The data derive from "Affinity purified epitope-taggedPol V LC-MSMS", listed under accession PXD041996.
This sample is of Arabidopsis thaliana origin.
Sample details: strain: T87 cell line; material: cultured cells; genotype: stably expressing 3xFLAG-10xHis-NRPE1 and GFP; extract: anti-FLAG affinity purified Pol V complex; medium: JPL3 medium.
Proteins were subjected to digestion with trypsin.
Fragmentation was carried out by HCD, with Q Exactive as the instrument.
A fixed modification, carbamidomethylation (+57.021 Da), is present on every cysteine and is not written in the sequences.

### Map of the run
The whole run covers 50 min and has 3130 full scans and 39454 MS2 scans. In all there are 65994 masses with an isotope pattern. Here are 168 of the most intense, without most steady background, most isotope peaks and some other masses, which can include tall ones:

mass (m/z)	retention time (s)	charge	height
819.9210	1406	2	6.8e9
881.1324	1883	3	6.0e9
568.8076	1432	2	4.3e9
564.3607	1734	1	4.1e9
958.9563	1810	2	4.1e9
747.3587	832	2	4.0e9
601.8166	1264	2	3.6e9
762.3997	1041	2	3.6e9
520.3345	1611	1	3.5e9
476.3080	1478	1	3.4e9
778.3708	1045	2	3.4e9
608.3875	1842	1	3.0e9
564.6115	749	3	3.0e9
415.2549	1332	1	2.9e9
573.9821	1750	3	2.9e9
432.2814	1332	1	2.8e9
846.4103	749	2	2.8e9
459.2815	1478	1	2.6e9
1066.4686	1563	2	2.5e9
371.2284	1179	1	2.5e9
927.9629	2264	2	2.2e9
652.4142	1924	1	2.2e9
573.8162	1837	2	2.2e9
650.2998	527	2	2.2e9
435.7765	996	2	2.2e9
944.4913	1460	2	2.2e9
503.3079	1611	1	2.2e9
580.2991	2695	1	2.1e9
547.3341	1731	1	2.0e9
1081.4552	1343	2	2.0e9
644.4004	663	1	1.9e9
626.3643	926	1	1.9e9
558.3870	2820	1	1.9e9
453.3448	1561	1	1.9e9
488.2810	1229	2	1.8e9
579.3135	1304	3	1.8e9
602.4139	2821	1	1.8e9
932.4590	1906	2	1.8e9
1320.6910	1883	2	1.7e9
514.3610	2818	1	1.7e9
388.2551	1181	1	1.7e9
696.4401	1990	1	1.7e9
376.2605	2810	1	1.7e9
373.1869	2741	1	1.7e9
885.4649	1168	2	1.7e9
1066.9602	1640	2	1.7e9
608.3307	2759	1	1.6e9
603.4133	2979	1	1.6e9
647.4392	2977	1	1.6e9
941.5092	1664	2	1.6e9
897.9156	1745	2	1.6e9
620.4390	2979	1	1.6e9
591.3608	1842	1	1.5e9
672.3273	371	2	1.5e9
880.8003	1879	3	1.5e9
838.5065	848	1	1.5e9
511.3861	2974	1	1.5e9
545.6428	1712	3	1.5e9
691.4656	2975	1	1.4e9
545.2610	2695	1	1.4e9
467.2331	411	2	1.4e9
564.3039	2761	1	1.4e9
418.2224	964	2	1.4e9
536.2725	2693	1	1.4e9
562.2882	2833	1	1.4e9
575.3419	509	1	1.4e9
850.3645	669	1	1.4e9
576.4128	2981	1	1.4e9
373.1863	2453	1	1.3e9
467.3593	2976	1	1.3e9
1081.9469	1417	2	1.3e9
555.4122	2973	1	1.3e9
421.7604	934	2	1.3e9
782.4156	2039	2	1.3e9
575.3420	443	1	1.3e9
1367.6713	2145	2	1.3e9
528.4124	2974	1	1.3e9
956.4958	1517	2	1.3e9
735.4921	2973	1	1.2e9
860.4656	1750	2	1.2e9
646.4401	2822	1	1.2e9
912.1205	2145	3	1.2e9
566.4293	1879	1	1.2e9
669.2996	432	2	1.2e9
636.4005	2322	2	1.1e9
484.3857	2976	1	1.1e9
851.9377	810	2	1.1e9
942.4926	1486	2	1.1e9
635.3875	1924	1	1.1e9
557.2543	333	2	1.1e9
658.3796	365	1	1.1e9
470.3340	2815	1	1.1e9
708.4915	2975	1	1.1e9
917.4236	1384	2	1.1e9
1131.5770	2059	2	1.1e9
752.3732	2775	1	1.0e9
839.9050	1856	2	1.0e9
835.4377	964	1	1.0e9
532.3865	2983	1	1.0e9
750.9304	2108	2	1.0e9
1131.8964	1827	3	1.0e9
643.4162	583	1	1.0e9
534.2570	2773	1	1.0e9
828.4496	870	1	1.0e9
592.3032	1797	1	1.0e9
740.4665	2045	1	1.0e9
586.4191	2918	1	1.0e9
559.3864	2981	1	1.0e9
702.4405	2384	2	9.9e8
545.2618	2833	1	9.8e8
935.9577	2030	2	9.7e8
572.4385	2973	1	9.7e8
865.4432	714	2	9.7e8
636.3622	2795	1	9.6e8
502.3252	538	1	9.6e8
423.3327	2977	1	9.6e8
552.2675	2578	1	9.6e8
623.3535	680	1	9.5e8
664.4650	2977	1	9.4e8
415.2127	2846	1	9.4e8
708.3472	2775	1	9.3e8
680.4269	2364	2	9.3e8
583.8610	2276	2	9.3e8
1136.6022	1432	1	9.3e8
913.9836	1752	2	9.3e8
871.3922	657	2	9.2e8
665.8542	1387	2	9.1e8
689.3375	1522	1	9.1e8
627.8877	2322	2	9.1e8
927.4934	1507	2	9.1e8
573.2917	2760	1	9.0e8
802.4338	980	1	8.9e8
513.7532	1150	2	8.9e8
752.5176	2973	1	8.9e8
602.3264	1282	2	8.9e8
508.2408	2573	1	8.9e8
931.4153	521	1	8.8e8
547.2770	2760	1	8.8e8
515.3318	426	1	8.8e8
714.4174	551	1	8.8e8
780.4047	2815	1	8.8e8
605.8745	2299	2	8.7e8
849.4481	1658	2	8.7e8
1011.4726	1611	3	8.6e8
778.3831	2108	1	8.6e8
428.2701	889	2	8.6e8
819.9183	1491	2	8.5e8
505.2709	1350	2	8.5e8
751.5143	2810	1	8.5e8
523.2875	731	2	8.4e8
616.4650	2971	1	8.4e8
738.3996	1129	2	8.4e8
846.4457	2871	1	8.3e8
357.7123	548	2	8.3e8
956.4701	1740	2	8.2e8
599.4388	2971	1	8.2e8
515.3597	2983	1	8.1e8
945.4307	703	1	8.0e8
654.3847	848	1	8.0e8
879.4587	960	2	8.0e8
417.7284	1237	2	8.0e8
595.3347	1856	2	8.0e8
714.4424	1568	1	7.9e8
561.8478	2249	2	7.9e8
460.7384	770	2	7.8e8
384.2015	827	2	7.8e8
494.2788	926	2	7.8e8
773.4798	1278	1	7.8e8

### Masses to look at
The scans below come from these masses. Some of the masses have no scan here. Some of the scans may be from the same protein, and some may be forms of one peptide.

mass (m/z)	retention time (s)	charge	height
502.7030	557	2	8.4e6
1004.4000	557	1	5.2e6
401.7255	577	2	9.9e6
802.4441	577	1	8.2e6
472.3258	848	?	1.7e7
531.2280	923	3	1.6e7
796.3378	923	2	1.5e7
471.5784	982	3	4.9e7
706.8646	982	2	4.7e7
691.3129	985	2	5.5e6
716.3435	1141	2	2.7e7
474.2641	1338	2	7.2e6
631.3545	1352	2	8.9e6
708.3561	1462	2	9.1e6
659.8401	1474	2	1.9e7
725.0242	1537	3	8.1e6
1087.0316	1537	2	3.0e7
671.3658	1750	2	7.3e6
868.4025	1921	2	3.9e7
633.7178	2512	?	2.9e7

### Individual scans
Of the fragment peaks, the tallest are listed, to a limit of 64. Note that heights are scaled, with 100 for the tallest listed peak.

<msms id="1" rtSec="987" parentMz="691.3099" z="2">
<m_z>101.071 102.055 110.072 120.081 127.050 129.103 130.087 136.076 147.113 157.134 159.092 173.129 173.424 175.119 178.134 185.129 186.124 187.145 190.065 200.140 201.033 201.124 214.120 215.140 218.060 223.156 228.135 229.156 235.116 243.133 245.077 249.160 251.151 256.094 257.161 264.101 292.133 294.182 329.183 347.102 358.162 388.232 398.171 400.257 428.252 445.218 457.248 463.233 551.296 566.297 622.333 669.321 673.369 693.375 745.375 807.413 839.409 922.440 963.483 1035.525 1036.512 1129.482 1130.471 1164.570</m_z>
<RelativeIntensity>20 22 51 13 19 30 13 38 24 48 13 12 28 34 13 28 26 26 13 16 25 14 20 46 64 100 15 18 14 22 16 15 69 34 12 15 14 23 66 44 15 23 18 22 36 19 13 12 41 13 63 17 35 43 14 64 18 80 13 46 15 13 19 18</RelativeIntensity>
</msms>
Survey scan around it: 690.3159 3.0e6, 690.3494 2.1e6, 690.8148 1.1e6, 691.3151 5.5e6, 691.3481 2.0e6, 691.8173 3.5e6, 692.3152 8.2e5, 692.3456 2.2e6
Peptide call: GCELDNAAYNVR
Confidence in the match: 0.90
What each peak is:
175.12 y1
388.23 y3
551.30 y4
622.33 y5
693.38 y6
807.41 y7
922.44 y8
1035.53 y9
1164.57 y10
218.06 b2
347.10 b3
257.16 y2-NH3
190.07 a2
358.16 internal-ELD
102.06 imm(E)
136.08 imm(Y)

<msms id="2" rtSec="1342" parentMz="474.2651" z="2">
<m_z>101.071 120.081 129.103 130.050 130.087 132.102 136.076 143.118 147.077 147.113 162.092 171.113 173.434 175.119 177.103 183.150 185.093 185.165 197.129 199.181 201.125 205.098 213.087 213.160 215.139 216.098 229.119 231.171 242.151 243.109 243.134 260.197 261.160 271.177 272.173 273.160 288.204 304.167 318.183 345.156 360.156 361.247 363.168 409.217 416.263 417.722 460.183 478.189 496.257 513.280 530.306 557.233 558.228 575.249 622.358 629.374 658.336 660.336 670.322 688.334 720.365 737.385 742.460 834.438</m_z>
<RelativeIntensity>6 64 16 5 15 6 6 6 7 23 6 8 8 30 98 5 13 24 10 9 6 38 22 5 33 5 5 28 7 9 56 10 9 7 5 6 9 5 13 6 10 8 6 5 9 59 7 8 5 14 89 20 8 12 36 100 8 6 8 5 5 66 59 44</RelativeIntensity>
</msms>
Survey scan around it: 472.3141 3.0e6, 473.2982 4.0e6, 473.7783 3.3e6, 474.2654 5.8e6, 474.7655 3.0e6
Peptide call: IPDFNTLK
Confidence in the match: 0.99
What each peak is:
147.11 y1
260.20 y2
361.25 y3
622.36 y5
737.39 y6
834.44 y7
417.72 y7^2
688.33 b6
129.10 y1-H2O
130.09 y1-NH3
720.37 y6-NH3
670.32 b6-H2O
183.15 a2
660.34 a6
345.16 internal-FNT-H2O
360.16 internal-PDF
363.17 internal-FNT
575.25 internal-PDFNT
120.08 imm(F)

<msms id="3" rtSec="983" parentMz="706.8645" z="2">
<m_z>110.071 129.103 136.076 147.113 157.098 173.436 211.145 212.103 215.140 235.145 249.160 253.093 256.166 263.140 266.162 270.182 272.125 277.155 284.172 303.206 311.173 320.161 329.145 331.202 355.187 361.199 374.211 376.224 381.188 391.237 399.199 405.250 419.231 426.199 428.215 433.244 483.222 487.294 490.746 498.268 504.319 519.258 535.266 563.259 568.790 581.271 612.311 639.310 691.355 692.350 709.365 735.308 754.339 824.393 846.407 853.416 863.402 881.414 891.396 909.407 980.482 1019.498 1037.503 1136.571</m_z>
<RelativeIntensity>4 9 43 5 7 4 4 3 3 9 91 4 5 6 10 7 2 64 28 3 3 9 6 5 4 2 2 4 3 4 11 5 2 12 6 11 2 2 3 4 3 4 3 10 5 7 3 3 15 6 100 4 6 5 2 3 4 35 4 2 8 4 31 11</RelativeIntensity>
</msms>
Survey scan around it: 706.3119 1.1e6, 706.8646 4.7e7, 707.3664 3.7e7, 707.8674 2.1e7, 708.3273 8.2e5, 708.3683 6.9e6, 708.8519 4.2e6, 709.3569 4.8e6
Peptide call: LYVGVGDPNVDHK
Confidence in the match: 0.99
What each peak is:
147.11 y1
284.17 y2
399.20 y3
498.27 y4
612.31 y5
709.37 y6
355.19 y6^2
824.39 y7
881.41 y8
980.48 y9
490.75 y9^2
1037.50 y10
519.26 y10^2
1136.57 y11
568.79 y11^2
277.16 b2
376.22 b3
433.24 b4
129.10 y1-H2O
266.16 y2-H2O
381.19 y3-H2O
691.36 y6-H2O
863.40 y8-H2O
1019.50 y10-H2O
249.16 a2
405.25 a4
157.10 internal-VG
212.10 internal-PN
235.15 internal-YV-CO
253.09 internal-DH
256.17 internal-VGV
263.14 internal-YV
272.13 internal-VGD
311.17 internal-PNV
320.16 internal-YVG
329.15 internal-NVD
419.23 internal-YVGV
426.20 internal-DPNV
563.26 internal-PNVDH
110.07 imm(H)
136.08 imm(Y)

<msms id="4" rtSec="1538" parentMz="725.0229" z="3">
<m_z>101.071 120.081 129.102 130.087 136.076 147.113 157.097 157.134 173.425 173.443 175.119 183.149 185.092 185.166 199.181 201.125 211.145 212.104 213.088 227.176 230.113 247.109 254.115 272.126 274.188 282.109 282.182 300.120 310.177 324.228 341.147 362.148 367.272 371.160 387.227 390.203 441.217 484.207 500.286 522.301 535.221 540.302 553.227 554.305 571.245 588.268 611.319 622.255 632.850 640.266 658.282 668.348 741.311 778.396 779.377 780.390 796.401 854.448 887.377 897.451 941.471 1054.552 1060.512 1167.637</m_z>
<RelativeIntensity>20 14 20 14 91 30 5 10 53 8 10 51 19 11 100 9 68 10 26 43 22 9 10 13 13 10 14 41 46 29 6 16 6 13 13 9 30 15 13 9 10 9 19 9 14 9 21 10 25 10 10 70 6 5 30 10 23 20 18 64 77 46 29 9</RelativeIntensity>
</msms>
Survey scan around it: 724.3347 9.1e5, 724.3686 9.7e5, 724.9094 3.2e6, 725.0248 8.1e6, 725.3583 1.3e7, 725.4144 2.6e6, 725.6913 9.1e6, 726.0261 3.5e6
Peptide call: ILPDSPSSSTQYTQGGLMYK
Confidence in the match: 0.99
What each peak is:
147.11 y1
310.18 y2
441.22 y3
554.31 y4
611.32 y5
668.35 y6
796.40 y7
897.45 y8
1060.51 y9
227.18 b2
324.23 b3
129.10 y1-H2O
130.09 y1-NH3
779.38 y7-NH3
199.18 a2
157.10 internal-SP-CO
183.15 internal-LP-CO
185.09 internal-SP
211.15 internal-LP
212.10 internal-TQ-H2O
213.09 internal-PD
230.11 internal-TQ
254.12 internal-SPS-H2O
272.13 internal-SPS
282.11 internal-PDS-H2O
300.12 internal-PDS
484.21 internal-PDSPS
101.07 imm(Q)
136.08 imm(Y)

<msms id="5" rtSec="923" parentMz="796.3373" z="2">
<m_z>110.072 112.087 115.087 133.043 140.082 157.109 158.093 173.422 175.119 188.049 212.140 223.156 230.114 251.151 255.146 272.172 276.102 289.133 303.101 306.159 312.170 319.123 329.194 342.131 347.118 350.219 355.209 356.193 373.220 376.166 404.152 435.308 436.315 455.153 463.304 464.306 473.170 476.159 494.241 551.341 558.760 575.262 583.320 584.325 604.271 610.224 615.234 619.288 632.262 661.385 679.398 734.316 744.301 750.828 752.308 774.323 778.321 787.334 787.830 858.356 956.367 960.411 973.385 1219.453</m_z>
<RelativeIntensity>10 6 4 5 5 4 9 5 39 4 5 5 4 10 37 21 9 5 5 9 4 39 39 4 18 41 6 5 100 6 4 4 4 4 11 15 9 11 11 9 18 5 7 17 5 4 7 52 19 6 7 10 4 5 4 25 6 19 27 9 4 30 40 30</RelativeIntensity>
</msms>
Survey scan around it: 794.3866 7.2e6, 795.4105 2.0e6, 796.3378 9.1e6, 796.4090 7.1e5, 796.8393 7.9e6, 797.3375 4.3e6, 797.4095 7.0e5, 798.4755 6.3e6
Peptide call: CWERPEDMDTPR
Confidence in the match: 0.99
What each peak is:
175.12 y1
272.17 y2
373.22 y3
619.29 y5
734.32 y6
960.41 y8
558.76 y9^2
347.12 b2
476.16 b3
632.26 b4
858.36 b6
973.39 b7
1219.45 b9
610.22 b9^2
157.11 y1-H2O
158.09 y1-NH3
255.15 y2-NH3
355.21 y3-H2O
356.19 y3-NH3
615.23 b4-NH3
956.37 b7-NH3
133.04 a1
319.12 a2
604.27 a4
787.33 p-H2O^2
787.83 p-NH3^2
342.13 internal-PED
473.17 internal-PEDM
112.09 imm(R-NH3)

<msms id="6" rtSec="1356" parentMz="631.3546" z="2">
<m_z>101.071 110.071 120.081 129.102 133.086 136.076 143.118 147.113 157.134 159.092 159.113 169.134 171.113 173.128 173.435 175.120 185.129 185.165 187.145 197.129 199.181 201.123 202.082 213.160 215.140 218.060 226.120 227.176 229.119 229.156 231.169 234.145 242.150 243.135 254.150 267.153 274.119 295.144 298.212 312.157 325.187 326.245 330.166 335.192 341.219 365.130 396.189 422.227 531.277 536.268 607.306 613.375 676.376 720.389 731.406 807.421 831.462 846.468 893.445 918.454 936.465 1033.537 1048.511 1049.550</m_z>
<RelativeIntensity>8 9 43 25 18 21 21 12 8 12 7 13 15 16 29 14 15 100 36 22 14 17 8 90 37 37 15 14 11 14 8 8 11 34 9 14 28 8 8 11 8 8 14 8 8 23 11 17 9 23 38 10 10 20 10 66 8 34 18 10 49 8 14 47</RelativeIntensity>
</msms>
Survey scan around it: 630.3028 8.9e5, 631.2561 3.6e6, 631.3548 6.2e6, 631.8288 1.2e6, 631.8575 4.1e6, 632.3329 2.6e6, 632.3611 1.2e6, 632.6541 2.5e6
Peptide call: VLLESLANSTSK
Confidence in the match: 0.99
What each peak is:
147.11 y1
234.15 y2
335.19 y3
422.23 y4
536.27 y5
607.31 y6
720.39 y7
807.42 y8
936.47 y9
1049.55 y10
213.16 b2
326.25 b3
129.10 y1-H2O
918.45 y9-H2O
185.17 a2
312.16 internal-LES-H2O
330.17 internal-LES

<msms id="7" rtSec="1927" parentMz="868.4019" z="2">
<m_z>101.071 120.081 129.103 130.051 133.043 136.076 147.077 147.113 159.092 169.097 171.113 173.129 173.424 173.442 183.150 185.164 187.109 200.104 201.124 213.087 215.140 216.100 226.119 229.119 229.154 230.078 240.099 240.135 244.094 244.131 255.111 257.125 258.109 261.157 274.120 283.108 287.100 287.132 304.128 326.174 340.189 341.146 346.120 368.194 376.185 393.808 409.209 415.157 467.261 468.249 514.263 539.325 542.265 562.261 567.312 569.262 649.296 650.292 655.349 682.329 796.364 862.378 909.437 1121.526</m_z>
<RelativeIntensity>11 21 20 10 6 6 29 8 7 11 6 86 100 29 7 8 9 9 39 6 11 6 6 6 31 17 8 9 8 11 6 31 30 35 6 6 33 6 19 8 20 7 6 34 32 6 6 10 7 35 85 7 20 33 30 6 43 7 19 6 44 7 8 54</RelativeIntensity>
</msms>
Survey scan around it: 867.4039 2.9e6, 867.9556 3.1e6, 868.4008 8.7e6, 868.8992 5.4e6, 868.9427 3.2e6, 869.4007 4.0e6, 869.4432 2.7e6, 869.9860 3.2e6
Peptide call: SLGGGDQPDIFSWDNK
Confidence in the match: 0.99
What each peak is:
147.11 y1
261.16 y2
376.19 y3
562.26 y4
649.30 y5
796.36 y6
909.44 y7
1121.53 y9
201.12 b2
129.10 y1-H2O
244.13 y2-NH3
240.14 b3-H2O
173.13 a2
230.08 internal-GGD
287.10 internal-GGGD
326.17 internal-PDI
341.15 internal-DQP
101.07 imm(Q)
120.08 imm(F)
159.09 imm(W)

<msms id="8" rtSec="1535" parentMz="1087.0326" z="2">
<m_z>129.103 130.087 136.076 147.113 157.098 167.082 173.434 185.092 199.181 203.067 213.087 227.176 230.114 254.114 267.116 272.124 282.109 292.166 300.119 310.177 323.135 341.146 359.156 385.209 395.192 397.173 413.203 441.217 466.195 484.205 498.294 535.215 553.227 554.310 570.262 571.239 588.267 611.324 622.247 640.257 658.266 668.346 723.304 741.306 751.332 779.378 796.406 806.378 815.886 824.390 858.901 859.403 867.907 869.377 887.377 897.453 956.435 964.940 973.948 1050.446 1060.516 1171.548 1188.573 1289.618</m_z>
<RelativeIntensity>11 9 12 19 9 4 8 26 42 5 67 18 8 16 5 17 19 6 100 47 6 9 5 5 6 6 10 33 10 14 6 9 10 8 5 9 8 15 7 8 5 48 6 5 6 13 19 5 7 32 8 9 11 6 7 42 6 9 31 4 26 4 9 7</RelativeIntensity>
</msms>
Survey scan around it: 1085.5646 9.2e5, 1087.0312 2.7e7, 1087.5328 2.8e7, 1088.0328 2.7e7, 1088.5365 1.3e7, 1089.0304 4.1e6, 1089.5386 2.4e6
Same neutral mass as scan 4, at another charge and at about the same time. Recurring here: scan 4's y1, y2, y3, y5, y6, y7, y8 and y9.
Peptide call: ILPDSPSSSTQYTQGGLMYK
Confidence in the match: 0.99
What each peak is:
147.11 y1
310.18 y2
441.22 y3
611.32 y5
668.35 y6
796.41 y7
897.45 y8
1060.52 y9
1188.57 y10
1289.62 y11
824.39 y15^2
867.91 y16^2
973.95 y18^2
227.18 b2
129.10 y1-H2O
130.09 y1-NH3
292.17 y2-H2O
1171.55 y10-NH3
858.90 y16-H2O^2
964.94 y18-H2O^2
199.18 a2
157.10 internal-SP-CO
167.08 internal-SP-H2O
185.09 internal-SP
203.07 internal-DS
213.09 internal-PD
230.11 internal-TQ
254.11 internal-SPS-H2O
272.12 internal-SPS
282.11 internal-PDS-H2O
300.12 internal-PDS
359.16 internal-SPSS
397.17 internal-PDSP
413.20 internal-LPDS
484.21 internal-PDSPS
571.24 internal-PDSPSS
588.27 internal-PSSSTQ
136.08 imm(Y)
859.40 y16-H2O^2 iso1

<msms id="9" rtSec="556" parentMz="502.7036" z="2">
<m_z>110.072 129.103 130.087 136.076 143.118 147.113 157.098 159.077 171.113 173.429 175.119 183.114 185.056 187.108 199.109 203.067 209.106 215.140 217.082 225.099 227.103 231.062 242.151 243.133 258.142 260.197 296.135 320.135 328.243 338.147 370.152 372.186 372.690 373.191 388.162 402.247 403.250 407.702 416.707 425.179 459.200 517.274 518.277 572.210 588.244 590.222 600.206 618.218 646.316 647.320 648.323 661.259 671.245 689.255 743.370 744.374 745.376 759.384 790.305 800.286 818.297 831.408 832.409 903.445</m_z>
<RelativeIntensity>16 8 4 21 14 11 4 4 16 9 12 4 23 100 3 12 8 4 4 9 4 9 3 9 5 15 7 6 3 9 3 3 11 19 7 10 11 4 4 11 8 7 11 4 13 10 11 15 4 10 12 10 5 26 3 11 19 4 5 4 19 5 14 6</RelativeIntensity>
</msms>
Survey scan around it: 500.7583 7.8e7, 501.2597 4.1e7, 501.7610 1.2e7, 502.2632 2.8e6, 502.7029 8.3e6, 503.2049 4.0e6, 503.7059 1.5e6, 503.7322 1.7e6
Peptide call: DDYSHAEPA
Confidence in the match: 0.95
What each peak is:
187.11 y2
231.06 b2
618.22 b5
689.26 b6
818.30 b7
600.21 b5-H2O
671.25 b6-H2O
800.29 b7-H2O
203.07 a2
590.22 a5
661.26 a6
790.31 a7
296.14 internal-SHA
320.14 internal-HAE-H2O
338.15 internal-HAE
370.15 internal-YSH-H2O
388.16 internal-YSH
425.18 internal-SHAE
459.20 internal-YSHA
110.07 imm(H)
136.08 imm(Y)

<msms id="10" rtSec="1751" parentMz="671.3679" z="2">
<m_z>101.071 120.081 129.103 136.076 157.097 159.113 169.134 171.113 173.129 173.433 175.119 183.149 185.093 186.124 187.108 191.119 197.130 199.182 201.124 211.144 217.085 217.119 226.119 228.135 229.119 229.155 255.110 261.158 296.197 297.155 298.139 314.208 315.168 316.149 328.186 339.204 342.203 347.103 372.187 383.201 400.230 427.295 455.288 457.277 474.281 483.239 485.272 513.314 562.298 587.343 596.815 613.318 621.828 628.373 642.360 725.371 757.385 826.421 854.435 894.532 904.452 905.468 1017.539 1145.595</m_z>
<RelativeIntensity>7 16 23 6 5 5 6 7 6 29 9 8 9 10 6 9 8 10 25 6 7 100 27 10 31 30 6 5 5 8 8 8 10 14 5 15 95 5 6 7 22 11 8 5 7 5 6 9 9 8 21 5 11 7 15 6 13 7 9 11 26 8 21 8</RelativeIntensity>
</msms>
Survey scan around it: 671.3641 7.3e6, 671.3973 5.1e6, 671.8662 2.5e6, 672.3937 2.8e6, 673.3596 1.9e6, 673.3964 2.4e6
Peptide call: VPQLFDEIPQR
Confidence in the match: 0.90
What each peak is:
175.12 y1
400.23 y3
513.31 y4
642.36 y5
757.39 y6
904.45 y7
1017.54 y8
1145.60 y9
621.83 y10^2
197.13 b2
383.20 y3-NH3
613.32 y10-NH3^2
169.13 a2
339.20 internal-PQL
101.07 imm(Q)
120.08 imm(F)

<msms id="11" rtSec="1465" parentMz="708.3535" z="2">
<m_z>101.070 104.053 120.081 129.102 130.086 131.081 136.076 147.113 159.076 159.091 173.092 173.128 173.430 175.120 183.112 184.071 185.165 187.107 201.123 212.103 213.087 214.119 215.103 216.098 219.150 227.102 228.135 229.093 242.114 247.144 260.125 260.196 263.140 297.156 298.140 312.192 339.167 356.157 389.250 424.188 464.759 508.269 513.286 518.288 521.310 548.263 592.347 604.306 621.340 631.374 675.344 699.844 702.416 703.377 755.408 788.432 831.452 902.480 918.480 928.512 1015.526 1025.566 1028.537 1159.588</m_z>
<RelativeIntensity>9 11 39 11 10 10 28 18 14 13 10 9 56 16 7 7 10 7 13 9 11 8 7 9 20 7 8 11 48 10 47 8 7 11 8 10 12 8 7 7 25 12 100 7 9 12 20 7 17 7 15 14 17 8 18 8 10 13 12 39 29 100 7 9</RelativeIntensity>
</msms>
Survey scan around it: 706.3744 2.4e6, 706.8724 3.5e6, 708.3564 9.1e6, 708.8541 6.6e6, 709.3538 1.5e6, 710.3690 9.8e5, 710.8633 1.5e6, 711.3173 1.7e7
Peptide call: ATNNPYYANFIK
Confidence in the match: 0.99
What each peak is:
147.11 y1
260.20 y2
521.31 y4
592.35 y5
755.41 y6
918.48 y7
1015.53 y8
508.27 y8^2
173.09 b2
129.10 y1-H2O
130.09 y1-NH3
699.84 p-NH3^2
424.19 internal-PYY
120.08 imm(F)
136.08 imm(Y)

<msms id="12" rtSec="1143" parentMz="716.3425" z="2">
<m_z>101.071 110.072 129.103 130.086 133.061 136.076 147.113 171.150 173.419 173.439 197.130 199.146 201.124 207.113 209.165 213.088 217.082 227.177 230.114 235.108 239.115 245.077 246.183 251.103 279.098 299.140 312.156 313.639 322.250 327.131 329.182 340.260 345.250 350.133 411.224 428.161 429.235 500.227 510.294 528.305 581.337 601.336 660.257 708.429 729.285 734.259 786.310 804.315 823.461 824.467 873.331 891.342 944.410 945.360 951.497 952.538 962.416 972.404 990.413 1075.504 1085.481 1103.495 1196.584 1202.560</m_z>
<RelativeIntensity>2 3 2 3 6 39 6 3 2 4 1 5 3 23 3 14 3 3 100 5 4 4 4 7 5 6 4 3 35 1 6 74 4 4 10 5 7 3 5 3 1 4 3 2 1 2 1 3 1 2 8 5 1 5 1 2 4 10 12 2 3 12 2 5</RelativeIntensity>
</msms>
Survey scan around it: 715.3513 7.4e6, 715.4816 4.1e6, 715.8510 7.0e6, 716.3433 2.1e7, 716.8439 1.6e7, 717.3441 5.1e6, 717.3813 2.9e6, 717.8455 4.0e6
Peptide call: HTFNCGSSVIVPN
Confidence in the match: 0.99
What each peak is:
133.06 y1
230.11 y2
329.18 y3
239.12 b2
500.23 b4
660.26 b5
804.32 b7
891.34 b8
990.41 b9
1103.50 b10
1202.56 b11
213.09 y2-NH3
312.16 y3-NH3
350.13 b6-H2O^2
873.33 b8-H2O
972.40 b9-H2O
1085.48 b10-H2O
962.42 a9
1075.50 a10
110.07 imm(H)

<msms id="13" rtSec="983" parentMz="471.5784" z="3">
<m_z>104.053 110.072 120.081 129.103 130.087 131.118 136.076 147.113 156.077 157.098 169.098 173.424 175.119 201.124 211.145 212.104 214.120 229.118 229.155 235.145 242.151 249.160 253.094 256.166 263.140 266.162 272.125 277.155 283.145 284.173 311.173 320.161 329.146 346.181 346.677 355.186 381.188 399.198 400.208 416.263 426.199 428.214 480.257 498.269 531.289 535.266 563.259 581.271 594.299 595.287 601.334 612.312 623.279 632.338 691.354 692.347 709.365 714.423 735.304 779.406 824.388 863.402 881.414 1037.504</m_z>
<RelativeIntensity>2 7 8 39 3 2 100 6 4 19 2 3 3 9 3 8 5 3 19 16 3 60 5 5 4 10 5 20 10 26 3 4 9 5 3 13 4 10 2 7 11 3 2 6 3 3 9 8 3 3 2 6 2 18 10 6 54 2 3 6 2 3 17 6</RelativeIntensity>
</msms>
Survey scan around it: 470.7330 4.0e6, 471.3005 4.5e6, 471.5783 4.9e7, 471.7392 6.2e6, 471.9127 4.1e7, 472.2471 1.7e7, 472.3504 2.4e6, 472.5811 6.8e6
Same neutral mass as scan 3, at another charge and at about the same time. Recurring here: scan 3's y3, y4, y5, y6, y6^2, y7, y8 and y10.
Peptide call: LYVGVGDPNVDHK
Confidence in the match: 0.99
What each peak is:
147.11 y1
284.17 y2
399.20 y3
498.27 y4
612.31 y5
709.37 y6
355.19 y6^2
824.39 y7
881.41 y8
1037.50 y10
277.16 b2
129.10 y1-H2O
130.09 y1-NH3
266.16 y2-H2O
381.19 y3-H2O
480.26 y4-H2O
594.30 y5-H2O
595.29 y5-NH3
691.35 y6-H2O
346.18 y6-H2O^2
346.68 y6-NH3^2
863.40 y8-H2O
249.16 a2
157.10 internal-VG
212.10 internal-PN
214.12 internal-NV
235.15 internal-YV-CO
253.09 internal-DH
256.17 internal-VGV
263.14 internal-YV
272.13 internal-VGD
311.17 internal-PNV
320.16 internal-YVG
329.15 internal-NVD
426.20 internal-DPNV
563.26 internal-PNVDH
110.07 imm(H)
136.08 imm(Y)

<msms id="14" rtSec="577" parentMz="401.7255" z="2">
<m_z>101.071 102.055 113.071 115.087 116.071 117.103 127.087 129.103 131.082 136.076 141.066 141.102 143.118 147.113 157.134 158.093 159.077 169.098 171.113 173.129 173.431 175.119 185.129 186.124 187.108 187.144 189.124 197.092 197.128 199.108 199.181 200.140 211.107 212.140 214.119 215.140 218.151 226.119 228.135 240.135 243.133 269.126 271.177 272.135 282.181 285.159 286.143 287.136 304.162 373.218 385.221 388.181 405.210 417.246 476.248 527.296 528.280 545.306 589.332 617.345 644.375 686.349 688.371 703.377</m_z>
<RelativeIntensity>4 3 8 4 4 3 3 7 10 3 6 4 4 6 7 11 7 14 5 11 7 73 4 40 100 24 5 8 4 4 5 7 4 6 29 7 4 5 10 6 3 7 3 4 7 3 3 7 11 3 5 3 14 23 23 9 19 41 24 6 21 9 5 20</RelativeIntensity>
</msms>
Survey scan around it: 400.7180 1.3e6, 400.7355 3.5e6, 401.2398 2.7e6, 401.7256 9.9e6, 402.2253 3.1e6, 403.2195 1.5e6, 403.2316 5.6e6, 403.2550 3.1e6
Peptide call: VNLATER
Confidence in the match: 0.98
What each peak is:
175.12 y1
304.16 y2
405.21 y3
476.25 y4
589.33 y5
703.38 y6
214.12 b2
158.09 y1-NH3
287.14 y2-NH3
388.18 y3-NH3
686.35 y6-NH3
197.09 b2-NH3
186.12 a2
102.06 imm(E)

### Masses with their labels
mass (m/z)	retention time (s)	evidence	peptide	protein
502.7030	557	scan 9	DDYSHAEPA	CEL3
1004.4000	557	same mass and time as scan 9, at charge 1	DDYSHAEPA	CEL3
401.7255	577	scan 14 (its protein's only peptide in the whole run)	VNLATER	RBG4 (rests on one peptide)
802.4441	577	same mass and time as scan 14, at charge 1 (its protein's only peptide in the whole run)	VNLATER	RBG4 (rests on one peptide)
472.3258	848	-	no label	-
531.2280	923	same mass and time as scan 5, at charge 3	CWERPEDMDTPR	CEL3 (or a close relative)
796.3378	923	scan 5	CWERPEDMDTPR	CEL3 (or a close relative)
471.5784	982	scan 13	LYVGVGDPNVDHK	CEL3
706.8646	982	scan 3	LYVGVGDPNVDHK	CEL3
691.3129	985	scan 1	GCELDNAAYNVR	At4g36680
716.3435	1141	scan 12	HTFNCGSSVIVPN	CEL3
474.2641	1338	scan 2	IPDFNTLK	At4g36680
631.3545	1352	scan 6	VLLESLANSTSK	At5g13560 (Q8GY46)
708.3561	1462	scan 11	ATNNPYYANFIK	CEL3
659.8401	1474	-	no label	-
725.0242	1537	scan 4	ILPDSPSSSTQYTQGGLMYK	CEL3
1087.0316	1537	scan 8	ILPDSPSSSTQYTQGGLMYK	CEL3
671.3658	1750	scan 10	VPQLFDEIPQR	At4g36680
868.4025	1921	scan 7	SLGGGDQPDIFSWDNK	CEL3 (or a close relative)
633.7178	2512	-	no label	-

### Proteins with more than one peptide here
- Scans 1, 2 and 10: 3 peptides of Small ribosomal subunit protein mL103 (rPPR7) (At4g36680, Q9M065). These scans cover residues 156-166, 239-250 and 345-352 of its 412 residues.
- Scans 3, 4, 5, 7, 8, 9, 11, 12 and 13: 7 peptides of Endoglucanase 9 (CEL3, Q9C9H5). These scans cover residues 132-156, 246-273, 307-326, 354-366 and 456-464 of its 484 residues. 2 of the peptides could also come from a close relative.